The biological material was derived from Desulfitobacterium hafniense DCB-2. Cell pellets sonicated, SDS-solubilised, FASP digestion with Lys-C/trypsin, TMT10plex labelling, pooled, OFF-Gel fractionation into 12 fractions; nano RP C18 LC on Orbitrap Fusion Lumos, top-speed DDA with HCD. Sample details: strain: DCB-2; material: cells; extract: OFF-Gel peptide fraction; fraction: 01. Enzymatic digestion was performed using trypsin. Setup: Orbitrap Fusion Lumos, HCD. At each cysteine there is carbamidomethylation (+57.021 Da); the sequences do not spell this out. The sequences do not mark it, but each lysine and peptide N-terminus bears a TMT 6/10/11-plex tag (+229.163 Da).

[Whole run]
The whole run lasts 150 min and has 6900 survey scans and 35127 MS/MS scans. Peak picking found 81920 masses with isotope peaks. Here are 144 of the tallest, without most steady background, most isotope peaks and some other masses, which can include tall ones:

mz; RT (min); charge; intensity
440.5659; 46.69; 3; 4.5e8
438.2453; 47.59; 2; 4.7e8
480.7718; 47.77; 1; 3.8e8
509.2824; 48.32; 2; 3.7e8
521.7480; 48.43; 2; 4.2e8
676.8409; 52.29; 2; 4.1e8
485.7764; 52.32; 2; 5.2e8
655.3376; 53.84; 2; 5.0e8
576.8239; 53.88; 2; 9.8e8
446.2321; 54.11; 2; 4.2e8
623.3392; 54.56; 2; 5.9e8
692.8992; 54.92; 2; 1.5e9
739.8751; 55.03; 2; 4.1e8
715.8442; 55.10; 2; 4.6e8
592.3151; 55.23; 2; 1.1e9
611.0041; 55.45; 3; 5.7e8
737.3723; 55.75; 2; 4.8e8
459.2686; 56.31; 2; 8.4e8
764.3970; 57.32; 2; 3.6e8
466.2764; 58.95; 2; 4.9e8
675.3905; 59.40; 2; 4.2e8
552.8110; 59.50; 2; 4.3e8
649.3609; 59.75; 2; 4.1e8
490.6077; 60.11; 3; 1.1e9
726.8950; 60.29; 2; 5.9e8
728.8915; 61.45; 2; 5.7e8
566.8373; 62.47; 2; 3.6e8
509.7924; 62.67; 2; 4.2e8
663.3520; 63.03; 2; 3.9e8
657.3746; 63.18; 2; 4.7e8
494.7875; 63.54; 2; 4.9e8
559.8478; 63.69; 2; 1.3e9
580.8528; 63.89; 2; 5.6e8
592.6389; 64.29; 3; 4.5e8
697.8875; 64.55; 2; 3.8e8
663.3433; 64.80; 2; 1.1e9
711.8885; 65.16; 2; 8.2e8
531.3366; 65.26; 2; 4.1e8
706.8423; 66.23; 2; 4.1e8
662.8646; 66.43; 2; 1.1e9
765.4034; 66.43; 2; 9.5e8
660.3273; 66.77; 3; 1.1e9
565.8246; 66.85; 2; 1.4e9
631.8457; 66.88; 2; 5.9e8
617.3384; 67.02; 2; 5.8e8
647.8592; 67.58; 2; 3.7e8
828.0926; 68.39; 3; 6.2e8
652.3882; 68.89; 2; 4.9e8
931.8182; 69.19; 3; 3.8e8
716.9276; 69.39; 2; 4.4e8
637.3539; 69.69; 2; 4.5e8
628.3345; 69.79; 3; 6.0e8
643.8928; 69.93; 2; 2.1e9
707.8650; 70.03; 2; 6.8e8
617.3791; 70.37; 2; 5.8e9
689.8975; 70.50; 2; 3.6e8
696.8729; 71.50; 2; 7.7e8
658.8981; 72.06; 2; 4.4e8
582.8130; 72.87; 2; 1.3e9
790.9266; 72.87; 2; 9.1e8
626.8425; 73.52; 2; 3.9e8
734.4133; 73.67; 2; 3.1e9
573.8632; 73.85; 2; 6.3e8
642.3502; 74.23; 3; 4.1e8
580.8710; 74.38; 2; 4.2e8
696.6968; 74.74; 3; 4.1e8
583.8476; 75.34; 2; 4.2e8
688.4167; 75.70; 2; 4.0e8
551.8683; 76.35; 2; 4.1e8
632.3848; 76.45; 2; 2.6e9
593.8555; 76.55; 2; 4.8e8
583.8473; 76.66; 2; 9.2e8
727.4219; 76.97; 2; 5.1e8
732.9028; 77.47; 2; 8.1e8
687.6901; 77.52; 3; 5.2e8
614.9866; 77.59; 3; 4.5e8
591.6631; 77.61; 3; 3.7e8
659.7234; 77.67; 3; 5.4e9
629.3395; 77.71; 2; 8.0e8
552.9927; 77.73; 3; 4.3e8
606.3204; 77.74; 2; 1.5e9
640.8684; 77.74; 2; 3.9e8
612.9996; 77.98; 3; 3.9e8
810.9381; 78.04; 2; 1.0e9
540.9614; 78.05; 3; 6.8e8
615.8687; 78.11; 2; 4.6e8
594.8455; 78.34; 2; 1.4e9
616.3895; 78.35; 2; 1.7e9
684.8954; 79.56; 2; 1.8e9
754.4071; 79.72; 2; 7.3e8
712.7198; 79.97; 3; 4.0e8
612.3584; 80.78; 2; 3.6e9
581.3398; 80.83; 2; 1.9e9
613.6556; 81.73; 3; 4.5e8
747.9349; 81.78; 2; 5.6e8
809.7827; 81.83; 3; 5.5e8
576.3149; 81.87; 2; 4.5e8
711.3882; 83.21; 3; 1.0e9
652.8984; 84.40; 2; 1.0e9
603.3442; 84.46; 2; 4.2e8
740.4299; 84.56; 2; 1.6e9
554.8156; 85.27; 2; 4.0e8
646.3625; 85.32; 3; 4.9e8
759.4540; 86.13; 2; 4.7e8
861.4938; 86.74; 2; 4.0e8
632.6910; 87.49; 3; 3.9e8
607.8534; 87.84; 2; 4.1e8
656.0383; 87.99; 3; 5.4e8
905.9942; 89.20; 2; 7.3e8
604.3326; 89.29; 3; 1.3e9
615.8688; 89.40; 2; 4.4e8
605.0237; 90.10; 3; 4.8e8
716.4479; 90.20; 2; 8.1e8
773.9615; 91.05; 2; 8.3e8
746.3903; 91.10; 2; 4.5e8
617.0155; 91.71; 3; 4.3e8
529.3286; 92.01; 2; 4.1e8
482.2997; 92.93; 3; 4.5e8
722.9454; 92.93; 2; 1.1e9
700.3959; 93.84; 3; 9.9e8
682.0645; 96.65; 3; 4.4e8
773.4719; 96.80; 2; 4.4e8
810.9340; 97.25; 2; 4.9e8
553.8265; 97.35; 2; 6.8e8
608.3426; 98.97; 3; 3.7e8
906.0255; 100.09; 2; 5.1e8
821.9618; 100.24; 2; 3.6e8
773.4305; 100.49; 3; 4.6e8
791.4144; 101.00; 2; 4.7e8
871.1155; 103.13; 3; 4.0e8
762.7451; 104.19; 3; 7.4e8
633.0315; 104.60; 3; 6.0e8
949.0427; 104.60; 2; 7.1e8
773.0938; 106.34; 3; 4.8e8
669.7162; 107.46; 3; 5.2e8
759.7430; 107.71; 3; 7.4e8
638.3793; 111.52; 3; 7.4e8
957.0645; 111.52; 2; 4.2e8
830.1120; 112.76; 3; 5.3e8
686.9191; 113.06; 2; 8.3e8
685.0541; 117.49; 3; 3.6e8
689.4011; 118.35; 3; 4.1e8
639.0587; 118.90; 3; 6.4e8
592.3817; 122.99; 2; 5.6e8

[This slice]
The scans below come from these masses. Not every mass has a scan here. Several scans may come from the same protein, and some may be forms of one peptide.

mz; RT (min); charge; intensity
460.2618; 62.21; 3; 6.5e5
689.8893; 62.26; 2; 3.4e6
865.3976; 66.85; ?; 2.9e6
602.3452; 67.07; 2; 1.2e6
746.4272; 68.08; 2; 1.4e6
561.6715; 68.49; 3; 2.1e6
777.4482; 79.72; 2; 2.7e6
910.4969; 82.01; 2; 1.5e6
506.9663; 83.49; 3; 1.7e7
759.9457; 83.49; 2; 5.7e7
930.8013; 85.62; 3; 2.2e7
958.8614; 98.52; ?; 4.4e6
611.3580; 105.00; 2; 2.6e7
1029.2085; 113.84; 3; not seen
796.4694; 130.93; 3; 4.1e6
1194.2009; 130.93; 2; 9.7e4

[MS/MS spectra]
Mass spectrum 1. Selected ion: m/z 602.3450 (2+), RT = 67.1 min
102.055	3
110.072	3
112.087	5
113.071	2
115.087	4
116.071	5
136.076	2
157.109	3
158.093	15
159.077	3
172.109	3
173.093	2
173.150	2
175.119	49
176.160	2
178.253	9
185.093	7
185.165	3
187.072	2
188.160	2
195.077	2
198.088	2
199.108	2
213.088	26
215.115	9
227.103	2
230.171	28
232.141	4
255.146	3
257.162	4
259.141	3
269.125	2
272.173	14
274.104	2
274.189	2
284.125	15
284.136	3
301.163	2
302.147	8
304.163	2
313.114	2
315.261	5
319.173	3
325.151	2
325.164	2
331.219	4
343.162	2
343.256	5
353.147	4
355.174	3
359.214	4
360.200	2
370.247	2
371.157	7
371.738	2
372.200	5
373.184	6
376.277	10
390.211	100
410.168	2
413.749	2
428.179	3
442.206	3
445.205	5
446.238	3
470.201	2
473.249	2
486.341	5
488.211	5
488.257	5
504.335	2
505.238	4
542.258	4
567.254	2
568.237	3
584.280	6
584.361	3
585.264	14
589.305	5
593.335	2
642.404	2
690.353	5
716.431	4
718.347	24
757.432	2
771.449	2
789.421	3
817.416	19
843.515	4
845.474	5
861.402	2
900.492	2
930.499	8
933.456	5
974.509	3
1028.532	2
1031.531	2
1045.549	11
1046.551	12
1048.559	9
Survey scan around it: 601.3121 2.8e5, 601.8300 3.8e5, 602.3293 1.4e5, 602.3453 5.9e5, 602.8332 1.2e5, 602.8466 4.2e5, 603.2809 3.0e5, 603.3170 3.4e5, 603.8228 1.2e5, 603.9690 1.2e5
First choice: EETEVLVR
Estimated probability: 99%
Source protein: Pyruvate phosphate dikinase PEP/pyruvate-binding (Dhaf_1622, B8FPE4)
Fragment annotation:
y1	175.119
whole tag	230.171
b4	718.347
b5	817.416
y1-NH3	158.093
b6	930.499
a4	690.353
b2	488.257
imm. R-NH3	112.087
b3	589.305
y7	845.474
y4	486.341
y2-NH3	257.162
a1	331.219
b1	359.214
y6	716.431
a5	789.421
imm. E	102.055
y1-H2O	157.109
precursor-H2O++	593.335
y2	274.189
y3-NH3	370.247

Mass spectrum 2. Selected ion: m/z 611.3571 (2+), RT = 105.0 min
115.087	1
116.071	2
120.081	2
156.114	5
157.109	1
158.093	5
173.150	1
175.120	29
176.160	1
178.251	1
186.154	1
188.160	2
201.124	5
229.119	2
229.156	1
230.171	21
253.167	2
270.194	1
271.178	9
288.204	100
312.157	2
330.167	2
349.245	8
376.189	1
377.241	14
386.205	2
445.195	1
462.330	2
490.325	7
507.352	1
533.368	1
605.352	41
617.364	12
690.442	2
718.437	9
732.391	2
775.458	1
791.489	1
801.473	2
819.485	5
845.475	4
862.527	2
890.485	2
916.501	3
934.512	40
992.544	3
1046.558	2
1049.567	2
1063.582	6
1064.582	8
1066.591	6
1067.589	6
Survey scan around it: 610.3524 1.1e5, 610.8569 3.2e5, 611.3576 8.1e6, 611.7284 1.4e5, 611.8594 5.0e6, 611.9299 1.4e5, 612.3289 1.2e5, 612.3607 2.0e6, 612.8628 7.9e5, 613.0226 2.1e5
First choice: FLDLTDIR
Estimated probability: 99%
Source protein: Nitrogen regulatory protein P-II (Dhaf_1144, B8G0Y8)
Fragment annotation:
y2	288.204
b3	605.352
b6	934.512
y1	175.120
whole tag	230.171
b1	377.241
y5	617.364
b4	718.437
y2-NH3	271.178
a1	349.245
b2	490.325
y1-NH3	158.093
b5	819.485
int LD-CO	201.124
y7	845.475
b6-H2O	916.501
int LD	229.119
a2	462.330
imm. F	120.081
y6	732.391
int DLT	330.167
b5-H2O	801.473
int DLT-H2O	312.157
y3-NH3	386.205
a4	690.442
y2-H2O	270.194
a5	791.489
y1-H2O	157.109
int DLTD	445.195

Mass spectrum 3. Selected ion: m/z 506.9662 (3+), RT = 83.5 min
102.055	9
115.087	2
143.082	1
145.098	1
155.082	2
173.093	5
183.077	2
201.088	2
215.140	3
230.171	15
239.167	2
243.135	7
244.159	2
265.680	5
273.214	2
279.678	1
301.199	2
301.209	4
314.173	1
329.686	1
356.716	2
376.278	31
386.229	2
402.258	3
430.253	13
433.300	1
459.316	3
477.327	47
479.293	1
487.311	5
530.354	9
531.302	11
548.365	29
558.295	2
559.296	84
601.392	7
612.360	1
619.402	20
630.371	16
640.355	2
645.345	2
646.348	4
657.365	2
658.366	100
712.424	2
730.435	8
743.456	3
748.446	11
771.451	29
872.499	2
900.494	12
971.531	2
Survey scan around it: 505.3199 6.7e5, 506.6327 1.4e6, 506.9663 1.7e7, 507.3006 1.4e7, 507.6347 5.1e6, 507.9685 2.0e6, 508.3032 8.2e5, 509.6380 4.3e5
First choice: AEEVIEAATK
Estimated probability: 99%
Source protein: Nitrogen regulatory protein P-II (Dhaf_1144, B8G0Y8)
Fragment annotation:
b4	658.366
b3	559.296
y2	477.327
y1	376.278
y3	548.365
b5	771.451
y4	619.402
a4	630.371
whole tag	230.171
b2	430.253
b6	900.494
a3	531.302
y5	748.446
imm. E	102.055
y3-H2O	530.354
y5-H2O	730.435
int IE	243.135
y4-H2O	601.392
int AT	173.093
y3-H2O++	265.680
b1	301.209
y2-H2O	459.316
int IE-CO	215.140
a2	402.258
a5	743.456
int AT-H2O	155.082
int EA	201.088
b4-H2O	640.355
y4-H2O++	301.199
y2++	239.167
int EA-H2O	183.077
b7	971.531
a1	273.214
a6	872.499
int AA-CO	115.087
int AA	143.082
int AT-CO	145.098
int IEA	314.173

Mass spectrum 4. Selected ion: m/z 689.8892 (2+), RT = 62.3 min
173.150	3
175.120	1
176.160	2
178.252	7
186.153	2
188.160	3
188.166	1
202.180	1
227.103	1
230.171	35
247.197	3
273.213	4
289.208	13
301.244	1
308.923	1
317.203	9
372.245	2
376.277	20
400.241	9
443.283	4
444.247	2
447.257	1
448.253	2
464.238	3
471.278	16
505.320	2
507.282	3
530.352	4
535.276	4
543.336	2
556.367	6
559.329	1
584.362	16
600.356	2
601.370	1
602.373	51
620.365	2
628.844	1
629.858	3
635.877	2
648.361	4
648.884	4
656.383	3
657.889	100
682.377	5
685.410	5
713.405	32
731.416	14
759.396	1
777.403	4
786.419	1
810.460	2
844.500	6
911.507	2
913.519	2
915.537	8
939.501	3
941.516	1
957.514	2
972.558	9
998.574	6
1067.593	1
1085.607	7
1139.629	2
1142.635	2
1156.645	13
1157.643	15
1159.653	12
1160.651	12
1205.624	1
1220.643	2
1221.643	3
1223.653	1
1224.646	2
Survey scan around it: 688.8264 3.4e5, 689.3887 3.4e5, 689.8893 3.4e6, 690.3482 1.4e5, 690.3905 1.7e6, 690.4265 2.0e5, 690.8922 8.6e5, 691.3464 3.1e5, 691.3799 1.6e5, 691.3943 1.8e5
First choice: SM[Oxidation]AIEPEK
Estimated probability: 99%
Source protein: Nitrogen regulatory protein P-II (Dhaf_1144, B8G0Y8)
Fragment annotation:
precursor-CH4SO++	657.889
y3	602.373
whole tag	230.171
y4-H2O	713.405
y1	376.277
b3-CH4SO	471.278
y3-H2O	584.362
y4	731.416
a1	289.208
b1	317.203
b2-CH4SO	400.241
y6	915.537
y5	844.500
y7-CH4SO	998.574
b3	535.276
b5	777.403
b4	648.361
b7-CH4SO	939.501
a3	507.282
b2	464.238
a4	620.365
b6-CH4SO	810.460
y2	505.320
b5-H2O	759.396

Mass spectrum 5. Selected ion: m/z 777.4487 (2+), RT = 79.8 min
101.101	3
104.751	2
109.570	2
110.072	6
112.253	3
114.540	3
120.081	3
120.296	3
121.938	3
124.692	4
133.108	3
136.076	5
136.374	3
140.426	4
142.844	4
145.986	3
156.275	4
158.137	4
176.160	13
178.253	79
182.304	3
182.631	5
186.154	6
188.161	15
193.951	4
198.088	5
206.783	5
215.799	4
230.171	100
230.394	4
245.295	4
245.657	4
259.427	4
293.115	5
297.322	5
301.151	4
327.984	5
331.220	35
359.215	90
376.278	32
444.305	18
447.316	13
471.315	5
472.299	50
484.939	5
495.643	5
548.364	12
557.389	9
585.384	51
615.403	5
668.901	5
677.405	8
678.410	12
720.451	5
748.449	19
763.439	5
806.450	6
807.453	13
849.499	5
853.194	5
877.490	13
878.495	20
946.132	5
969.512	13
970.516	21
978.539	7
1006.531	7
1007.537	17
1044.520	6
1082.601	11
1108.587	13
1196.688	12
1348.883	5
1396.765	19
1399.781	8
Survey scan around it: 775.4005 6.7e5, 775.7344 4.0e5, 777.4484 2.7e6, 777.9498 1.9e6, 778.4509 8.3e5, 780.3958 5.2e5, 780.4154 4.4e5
First choice: EILYEETAK
Estimated probability: 99%
Source protein: 23S rRNA (guanine(745)-N(1))-methyltransferase N-terminal domain-containing protein (Dhaf_0279, B8G0S8)
Fragment annotation:
whole tag	230.171
b1	359.215
b3	585.384
b2	472.299
a1	331.220
y1	376.278
b4	748.449
a2	444.305
y2	447.316
y6	969.512
b5	877.490
y3	548.364
y7	1082.601
a3	557.389
y4	677.405
b6	1006.531
a6	978.539
y5	806.450
a5	849.499
int YE	293.115
a4	720.451
imm. Y	136.076

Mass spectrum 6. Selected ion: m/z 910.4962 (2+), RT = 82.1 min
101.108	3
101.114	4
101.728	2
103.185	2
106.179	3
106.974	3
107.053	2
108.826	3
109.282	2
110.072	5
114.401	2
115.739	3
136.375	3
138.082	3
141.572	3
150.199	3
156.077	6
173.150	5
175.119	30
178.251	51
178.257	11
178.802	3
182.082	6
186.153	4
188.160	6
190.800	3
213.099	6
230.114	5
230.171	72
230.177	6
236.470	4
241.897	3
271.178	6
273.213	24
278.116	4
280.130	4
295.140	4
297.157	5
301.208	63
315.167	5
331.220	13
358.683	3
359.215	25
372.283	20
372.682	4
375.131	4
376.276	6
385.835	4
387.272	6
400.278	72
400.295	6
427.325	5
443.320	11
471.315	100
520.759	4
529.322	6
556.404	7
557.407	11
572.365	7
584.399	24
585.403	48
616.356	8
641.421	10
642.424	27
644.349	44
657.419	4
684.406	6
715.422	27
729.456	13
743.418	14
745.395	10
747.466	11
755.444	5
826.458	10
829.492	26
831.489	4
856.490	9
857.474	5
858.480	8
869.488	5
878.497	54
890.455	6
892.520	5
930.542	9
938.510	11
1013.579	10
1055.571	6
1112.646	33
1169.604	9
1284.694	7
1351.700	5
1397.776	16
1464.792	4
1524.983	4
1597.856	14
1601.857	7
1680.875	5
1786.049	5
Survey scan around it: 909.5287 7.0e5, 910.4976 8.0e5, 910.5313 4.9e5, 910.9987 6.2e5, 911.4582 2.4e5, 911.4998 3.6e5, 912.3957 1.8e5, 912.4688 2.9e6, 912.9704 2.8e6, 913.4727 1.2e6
First choice: ELGDVM[Oxidation]TQNVTVIR
Estimated probability: 99%
Source protein: succinate dehydrogenase (Dhaf_0744, B8FW22)
Fragment annotation:
whole tag	230.171
precursor-CH4SO++	878.497
b4	644.349
y10-CH4SO	1112.646
y1	175.119
a5	715.422
y7	829.492
b1	359.215
y13-CH4SO	1397.776
b5	743.418
a1	331.220
y9-CH4SO	1013.579
b6-CH4SO	826.458
y8	930.542
b9-CH4SO	1169.604
a4	616.356
y12-CH4SO	1284.694
y6-NH3	684.406
b6	890.455
b3	529.322
y2-NH3	271.178
y3	387.272

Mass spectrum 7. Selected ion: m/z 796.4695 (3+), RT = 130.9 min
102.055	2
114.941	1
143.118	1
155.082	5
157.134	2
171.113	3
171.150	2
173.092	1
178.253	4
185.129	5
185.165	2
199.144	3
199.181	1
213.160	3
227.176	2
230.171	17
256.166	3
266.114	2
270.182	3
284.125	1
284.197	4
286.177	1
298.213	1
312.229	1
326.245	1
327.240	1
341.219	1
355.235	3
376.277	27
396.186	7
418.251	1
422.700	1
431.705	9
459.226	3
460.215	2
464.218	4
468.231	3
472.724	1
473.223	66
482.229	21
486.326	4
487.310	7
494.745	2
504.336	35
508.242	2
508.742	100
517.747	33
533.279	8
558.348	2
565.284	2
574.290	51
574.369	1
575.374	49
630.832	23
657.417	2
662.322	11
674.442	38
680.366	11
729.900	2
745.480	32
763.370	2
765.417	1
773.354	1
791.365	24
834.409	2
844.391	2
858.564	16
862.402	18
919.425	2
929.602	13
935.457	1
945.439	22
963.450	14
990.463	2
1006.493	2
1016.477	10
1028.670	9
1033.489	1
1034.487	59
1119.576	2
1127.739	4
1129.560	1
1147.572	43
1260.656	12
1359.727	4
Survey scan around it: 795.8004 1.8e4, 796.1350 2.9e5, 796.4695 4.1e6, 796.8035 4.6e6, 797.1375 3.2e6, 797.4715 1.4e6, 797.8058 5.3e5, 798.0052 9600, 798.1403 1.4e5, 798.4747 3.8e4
First choice: STDEEATALLVVALAVAQK
Estimated probability: 99%
Source protein: Uncharacterized protein (Dhaf_3280, B8G2E8)
Fragment annotation:
b8	1034.487
y3	575.374
b9	1147.572
y4	674.442
y2	504.336
y5	745.480
y1	376.277
b5	791.365
b7-H2O	945.439
b6	862.402
whole tag	230.171
y6	858.564
b7	963.450
y7	929.602
b10	1260.656
b4	662.322
b8-H2O	1016.477
y8	1028.670
b3	533.279
y2-NH3	487.310
int AL	185.129
int AT-H2O	155.082
int VAL	284.197
b11	1359.727
y2-H2O	486.326
y9	1127.739
int VV	199.144
int VA	171.113
int VALA	355.235
int LV	213.160
int ALA	256.166
int VVA	270.182
int AL-CO	157.134
int LL	227.176
a8	1006.493
a5	763.370
y4-NH3	657.417
a9	1119.576
int LV-CO	185.165
y3-NH3	558.348
b6-H2O	844.391
int VV-CO	171.150
imm. E	102.055
a6	834.409
b5-H2O	773.354
int LLV	326.245
int TAL	286.177
int VA-CO	143.118
int LL-CO	199.181
a7	935.457
int ALL	298.213
int AT	173.092
b2	418.251
b9-H2O	1129.560
int LVV	312.229

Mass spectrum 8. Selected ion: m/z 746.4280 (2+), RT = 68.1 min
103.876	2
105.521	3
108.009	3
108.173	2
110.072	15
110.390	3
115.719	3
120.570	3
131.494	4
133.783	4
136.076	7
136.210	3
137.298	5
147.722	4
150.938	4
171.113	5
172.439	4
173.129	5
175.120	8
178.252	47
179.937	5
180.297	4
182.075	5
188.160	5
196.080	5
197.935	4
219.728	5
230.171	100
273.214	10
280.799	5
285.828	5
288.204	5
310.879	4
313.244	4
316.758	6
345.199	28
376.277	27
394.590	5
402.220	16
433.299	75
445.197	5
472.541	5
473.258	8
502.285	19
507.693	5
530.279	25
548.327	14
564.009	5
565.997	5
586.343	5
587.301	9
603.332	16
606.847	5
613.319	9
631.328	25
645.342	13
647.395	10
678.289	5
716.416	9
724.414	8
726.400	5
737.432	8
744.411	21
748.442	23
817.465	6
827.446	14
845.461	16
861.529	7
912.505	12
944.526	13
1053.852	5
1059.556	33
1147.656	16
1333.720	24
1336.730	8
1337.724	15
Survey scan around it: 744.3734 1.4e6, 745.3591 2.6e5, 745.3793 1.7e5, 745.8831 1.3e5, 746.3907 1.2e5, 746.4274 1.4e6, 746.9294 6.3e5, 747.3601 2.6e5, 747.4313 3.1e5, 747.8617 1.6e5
First choice: DGQTITVDGK
Estimated probability: 99%
Source protein: Pyruvate phosphate dikinase PEP/pyruvate-binding (Dhaf_1622, B8FPE4)
Fragment annotation:
whole tag	230.171
y2	433.299
b8	1059.556
b1	345.199
y1	376.277
b3	530.279
b4	631.328
y5	748.442
b5	744.411
a3	502.285
b6	845.461
b2	402.220
a4	603.332
y9	1147.656
y3	548.327
b6-H2O	827.446
b7	944.526
y4	647.395
a5	716.416
b4-H2O	613.319
y6	861.529
a6	817.465
b5-H2O	726.400

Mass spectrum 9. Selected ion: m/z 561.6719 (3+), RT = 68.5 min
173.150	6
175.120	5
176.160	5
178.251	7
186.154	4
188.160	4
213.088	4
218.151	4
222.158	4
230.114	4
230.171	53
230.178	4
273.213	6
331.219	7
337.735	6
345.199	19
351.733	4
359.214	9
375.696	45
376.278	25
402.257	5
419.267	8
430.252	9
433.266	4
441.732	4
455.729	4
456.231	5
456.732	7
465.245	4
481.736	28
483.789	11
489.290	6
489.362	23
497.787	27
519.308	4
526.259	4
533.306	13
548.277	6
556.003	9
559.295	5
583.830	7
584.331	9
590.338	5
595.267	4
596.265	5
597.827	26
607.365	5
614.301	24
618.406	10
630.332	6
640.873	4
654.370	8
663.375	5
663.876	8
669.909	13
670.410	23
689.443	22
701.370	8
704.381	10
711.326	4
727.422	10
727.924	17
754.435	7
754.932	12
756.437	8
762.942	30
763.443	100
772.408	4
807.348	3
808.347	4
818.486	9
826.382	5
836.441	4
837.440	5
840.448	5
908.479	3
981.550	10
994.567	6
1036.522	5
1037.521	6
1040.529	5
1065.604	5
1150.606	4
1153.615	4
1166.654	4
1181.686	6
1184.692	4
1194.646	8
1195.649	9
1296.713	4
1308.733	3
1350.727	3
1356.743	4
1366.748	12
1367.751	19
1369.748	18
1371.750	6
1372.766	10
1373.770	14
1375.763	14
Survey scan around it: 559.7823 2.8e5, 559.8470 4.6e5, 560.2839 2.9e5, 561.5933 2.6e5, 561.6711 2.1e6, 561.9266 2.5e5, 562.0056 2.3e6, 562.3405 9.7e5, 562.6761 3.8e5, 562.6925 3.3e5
First choice: DKYEAELK
Estimated probability: 99%
Source protein: Uncharacterized protein (Dhaf_3280, B8G2E8)
Fragment annotation:
whole tag	230.171
b4++	497.787
b6++	597.827
y1	376.278
y2	489.362
y4	689.443
b1	345.199
y7++	669.909
b5++	533.306
y3	618.406
y6	981.550
y5	818.486
b6 M+1	1195.649
b6	1194.646
b7++	654.370
b4	994.567
b5	1065.604
b2++	351.733
b3++	433.266
a6	1166.654

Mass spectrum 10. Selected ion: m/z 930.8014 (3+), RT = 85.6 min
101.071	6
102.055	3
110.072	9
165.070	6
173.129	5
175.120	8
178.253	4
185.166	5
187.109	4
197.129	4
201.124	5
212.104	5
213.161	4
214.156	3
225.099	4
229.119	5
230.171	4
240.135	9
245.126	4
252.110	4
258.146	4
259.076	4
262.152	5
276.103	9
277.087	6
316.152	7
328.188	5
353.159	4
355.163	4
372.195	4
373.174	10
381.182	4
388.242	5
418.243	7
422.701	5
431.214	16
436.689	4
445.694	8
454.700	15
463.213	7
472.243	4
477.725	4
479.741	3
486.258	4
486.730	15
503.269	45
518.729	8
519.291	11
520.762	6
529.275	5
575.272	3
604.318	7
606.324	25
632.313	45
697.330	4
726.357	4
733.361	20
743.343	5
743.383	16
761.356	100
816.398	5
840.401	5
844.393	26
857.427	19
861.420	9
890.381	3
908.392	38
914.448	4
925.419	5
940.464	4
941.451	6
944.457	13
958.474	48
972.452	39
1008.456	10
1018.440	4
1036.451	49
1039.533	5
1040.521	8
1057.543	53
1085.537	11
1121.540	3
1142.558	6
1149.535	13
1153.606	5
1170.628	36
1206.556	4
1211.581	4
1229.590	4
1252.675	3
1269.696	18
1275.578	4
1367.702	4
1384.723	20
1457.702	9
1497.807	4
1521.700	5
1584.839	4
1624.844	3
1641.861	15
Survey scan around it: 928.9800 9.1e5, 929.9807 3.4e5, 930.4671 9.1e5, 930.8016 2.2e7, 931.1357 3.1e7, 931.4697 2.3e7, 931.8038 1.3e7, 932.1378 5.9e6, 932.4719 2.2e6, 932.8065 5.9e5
First choice: GTDEEM[Oxidation]QIGSLDVIVTNHSTGVSR
Estimated probability: 99%
Source protein: Uncharacterized protein (Dhaf_3280, B8G2E8)
Fragment annotation:
b5	761.356
y10	1057.543
b7	1036.451
y9	958.474
b3	503.269
b4	632.313
b7-CH4SO	972.452
b6	908.392
y11	1170.628
b6-CH4SO	844.393
y6	606.324
y13	1384.723
a5	733.361
y8	857.427
y12	1269.696
y7	743.383
y16	1641.861
b8	1149.535
b8-CH4SO	1085.537
y5	519.291
a7	1008.456
int GSLD	373.174
int M[Oxidation]Q	276.103
b12-CH4SO	1457.702
imm. H	110.072
int IGS-H2O	240.135
y1	175.120
y10-NH3	1040.521
a4	604.318
y4	418.243
int SLD	316.152
y10-NH3++	520.762
y9-NH3	941.451
imm. Q	101.071
b9-CH4SO	1142.558
int EM[Oxidation]	277.087
y10++	529.275
int SL	201.124
y8-NH3	840.401
y10-H2O	1039.533
int LDV	328.188
b5-H2O	743.343
int SL-CO	173.129
y11-NH3	1153.606
y2	262.152
int LD	229.119
int VI-CO	185.166
b2	388.242
b12	1521.700
int TNH	353.159
whole tag	230.171
int EM[Oxidation]-H2O	259.076
y7++	372.195
y14	1497.807
y9-H2O	940.464
y15	1584.839
y13-NH3	1367.702
int NH	252.110
b7-H2O	1018.440
y2-NH3	245.126
b9	1206.556
b10-CH4SO	1229.590
int IGS	258.146
int VS	187.109
int VI	213.161
y7-NH3	726.357
b10-H2O	1275.578
int HS	225.099
imm. E	102.055
a8	1121.540
b6-H2O	890.381
y16-NH3	1624.844
y9++	479.741
y12-NH3	1252.675

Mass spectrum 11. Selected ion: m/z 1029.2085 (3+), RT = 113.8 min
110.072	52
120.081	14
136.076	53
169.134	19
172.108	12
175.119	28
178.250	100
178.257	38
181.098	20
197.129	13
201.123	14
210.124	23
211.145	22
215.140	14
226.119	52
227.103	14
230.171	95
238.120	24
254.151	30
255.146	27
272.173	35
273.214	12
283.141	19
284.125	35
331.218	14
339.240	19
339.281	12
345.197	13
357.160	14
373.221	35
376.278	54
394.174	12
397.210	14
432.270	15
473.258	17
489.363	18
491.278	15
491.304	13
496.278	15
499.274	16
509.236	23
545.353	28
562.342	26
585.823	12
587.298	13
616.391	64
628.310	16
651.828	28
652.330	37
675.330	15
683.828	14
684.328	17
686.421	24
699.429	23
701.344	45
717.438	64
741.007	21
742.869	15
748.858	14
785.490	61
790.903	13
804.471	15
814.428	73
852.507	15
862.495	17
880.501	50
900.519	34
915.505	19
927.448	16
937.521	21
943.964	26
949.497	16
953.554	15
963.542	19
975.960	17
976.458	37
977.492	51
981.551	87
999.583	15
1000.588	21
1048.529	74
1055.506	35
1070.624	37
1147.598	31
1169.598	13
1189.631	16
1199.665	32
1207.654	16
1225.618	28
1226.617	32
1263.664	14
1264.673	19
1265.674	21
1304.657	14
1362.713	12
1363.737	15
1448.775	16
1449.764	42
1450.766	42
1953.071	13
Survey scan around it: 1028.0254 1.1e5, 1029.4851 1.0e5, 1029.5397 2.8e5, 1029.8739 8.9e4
First choice: TTIATYTPEGPQFSYEAVDVSLITPR
Estimated probability: 99%
Source protein: succinate dehydrogenase (Dhaf_0744, B8FW22)
Fragment annotation:
whole tag	230.171
b7	981.551
b5	717.438
b4	616.391
y7	785.490
imm. Y	136.076
b6	880.501
y13	1449.764
y13 M+1	1450.766
y10	1070.624
y2	272.173
int PEG	284.125
y3	373.221
y8	900.519
y22-H2O++	1226.617
y11	1199.665
y1	175.119
b3	545.353
y2-NH3	255.146
y6	686.421
b5-H2O	699.429
int PEGPQ	509.236
b10 M+1	1265.674
b10	1264.673
b7-H2O	963.542
int GPQ	283.141
b6-H2O	862.495
b9	1207.654
b9-H2O	1189.631
a6	852.507
y9	999.583
b2	432.270
a7	953.554
imm. F	120.081
b1	331.218

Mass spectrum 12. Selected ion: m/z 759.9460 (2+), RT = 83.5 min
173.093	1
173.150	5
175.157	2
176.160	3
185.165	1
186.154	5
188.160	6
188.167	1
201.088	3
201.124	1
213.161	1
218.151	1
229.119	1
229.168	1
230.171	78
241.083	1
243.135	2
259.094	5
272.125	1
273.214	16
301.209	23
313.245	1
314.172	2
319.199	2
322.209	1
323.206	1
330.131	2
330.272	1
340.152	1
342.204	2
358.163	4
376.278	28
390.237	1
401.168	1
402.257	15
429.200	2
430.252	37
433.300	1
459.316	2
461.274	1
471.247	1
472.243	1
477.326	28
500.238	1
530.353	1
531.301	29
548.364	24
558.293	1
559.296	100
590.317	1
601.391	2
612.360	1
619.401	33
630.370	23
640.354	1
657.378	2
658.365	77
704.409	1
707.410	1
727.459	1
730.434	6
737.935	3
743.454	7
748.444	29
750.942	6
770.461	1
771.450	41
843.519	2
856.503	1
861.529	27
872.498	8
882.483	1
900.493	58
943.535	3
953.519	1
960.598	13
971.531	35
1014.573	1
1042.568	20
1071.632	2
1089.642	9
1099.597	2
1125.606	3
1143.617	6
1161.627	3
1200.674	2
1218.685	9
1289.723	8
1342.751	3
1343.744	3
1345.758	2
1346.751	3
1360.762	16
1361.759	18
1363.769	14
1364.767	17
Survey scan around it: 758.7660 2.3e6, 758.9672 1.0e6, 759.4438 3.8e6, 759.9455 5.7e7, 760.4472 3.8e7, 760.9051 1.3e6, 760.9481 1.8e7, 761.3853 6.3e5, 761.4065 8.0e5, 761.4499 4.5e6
The same neutral mass as scan 3, at another charge and at about the same time. Recurring here: that scan's b5, b6, b7, y1, y2, y3, y4 and y5.
First choice: AEEVIEAATK
Estimated probability: 99%
Source protein: Nitrogen regulatory protein P-II (Dhaf_1144, B8G0Y8)
Fragment annotation:
b3	559.296
whole tag	230.171
b4	658.365
b6	900.493
b5	771.450
b2	430.252
b7	971.531
y4	619.401
a3	531.301
y5	748.444
y1	376.278
y2	477.326
y6	861.529
y3	548.364
b1	301.209
a4	630.370
b8	1042.568
a1	273.214
a2	402.257
y7	960.598
y9	1218.685
y8	1089.642
a6	872.498
a5	743.454
precursor-H2O++	750.942
b9	1143.617
y5-H2O	730.434
int EE	259.094
int EEV	358.163
a7	943.535
b9-H2O	1125.606
int EA	201.088
int IE	243.135
y2-H2O	459.316
int IEA	314.172
y8-H2O	1071.632
y9-H2O	1200.674
int EVI	342.204
y6-H2O	843.519
y4-H2O	601.391
b7-H2O	953.519
int EEVI	471.247
a8	1014.573
int EE-H2O	241.083
b6-H2O	882.483
int EV	229.119
int EEV-H2O	340.152
y3-H2O	530.353
b4-H2O	640.354
int AT	173.093
int VI	213.161
int VI-CO	185.165
int EV-CO	201.124
int EAA	272.125

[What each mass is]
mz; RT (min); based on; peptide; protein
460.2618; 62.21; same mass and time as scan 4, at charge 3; SM[Oxidation]AIEPEK; Nitrogen regulatory protein P-II (B8G0Y8)
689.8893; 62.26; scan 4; SM[Oxidation]AIEPEK; Nitrogen regulatory protein P-II (B8G0Y8)
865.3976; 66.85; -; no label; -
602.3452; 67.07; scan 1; EETEVLVR; Pyruvate phosphate dikinase PEP/pyruvate-binding (B8FPE4)
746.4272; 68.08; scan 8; DGQTITVDGK; Pyruvate phosphate dikinase PEP/pyruvate-binding (B8FPE4)
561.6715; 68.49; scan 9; DKYEAELK; Uncharacterized protein (B8G2E8)
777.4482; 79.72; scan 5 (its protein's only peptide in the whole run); EILYEETAK; 23S rRNA (guanine(745)-N(1))-methyltransferase N-terminal domain-containing protein (B8G0S8) (rests on one peptide)
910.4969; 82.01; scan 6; ELGDVM[Oxidation]TQNVTVIR; succinate dehydrogenase (B8FW22)
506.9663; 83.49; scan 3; AEEVIEAATK; Nitrogen regulatory protein P-II (B8G0Y8)
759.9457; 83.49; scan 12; AEEVIEAATK; Nitrogen regulatory protein P-II (B8G0Y8)
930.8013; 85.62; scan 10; GTDEEM[Oxidation]QIGSLDVIVTNHSTGVSR; Uncharacterized protein (B8G2E8)
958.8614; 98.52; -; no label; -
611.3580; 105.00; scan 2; FLDLTDIR; Nitrogen regulatory protein P-II (B8G0Y8)
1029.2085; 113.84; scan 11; TTIATYTPEGPQFSYEAVDVSLITPR; succinate dehydrogenase (B8FW22)
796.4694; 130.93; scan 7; STDEEATALLVVALAVAQK; Uncharacterized protein (B8G2E8)
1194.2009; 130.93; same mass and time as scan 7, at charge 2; STDEEATALLVVALAVAQK; Uncharacterized protein (B8G2E8)

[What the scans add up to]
- Scans 1 and 8: 2 peptides of Pyruvate phosphate dikinase PEP/pyruvate-binding (Dhaf_1622, B8FPE4). These scans cover residues 646-653 and 874-883 of its 891 residues.
- Scans 2, 3, 4 and 12: 3 peptides of Nitrogen regulatory protein P-II (Dhaf_1144, B8G0Y8). These scans cover residues 53-60, 135-144 and 168-175 of its 221 residues.
- Scans 6 and 11: 2 peptides of succinate dehydrogenase (Dhaf_0744, B8FW22). These scans cover residues 451-464 and 545-570 of its 578 residues.
- Scans 7, 9 and 10: 3 peptides of Uncharacterized protein (Dhaf_3280, B8G2E8). These scans cover residues 52-75, 100-118 and 140-147 of its 369 residues.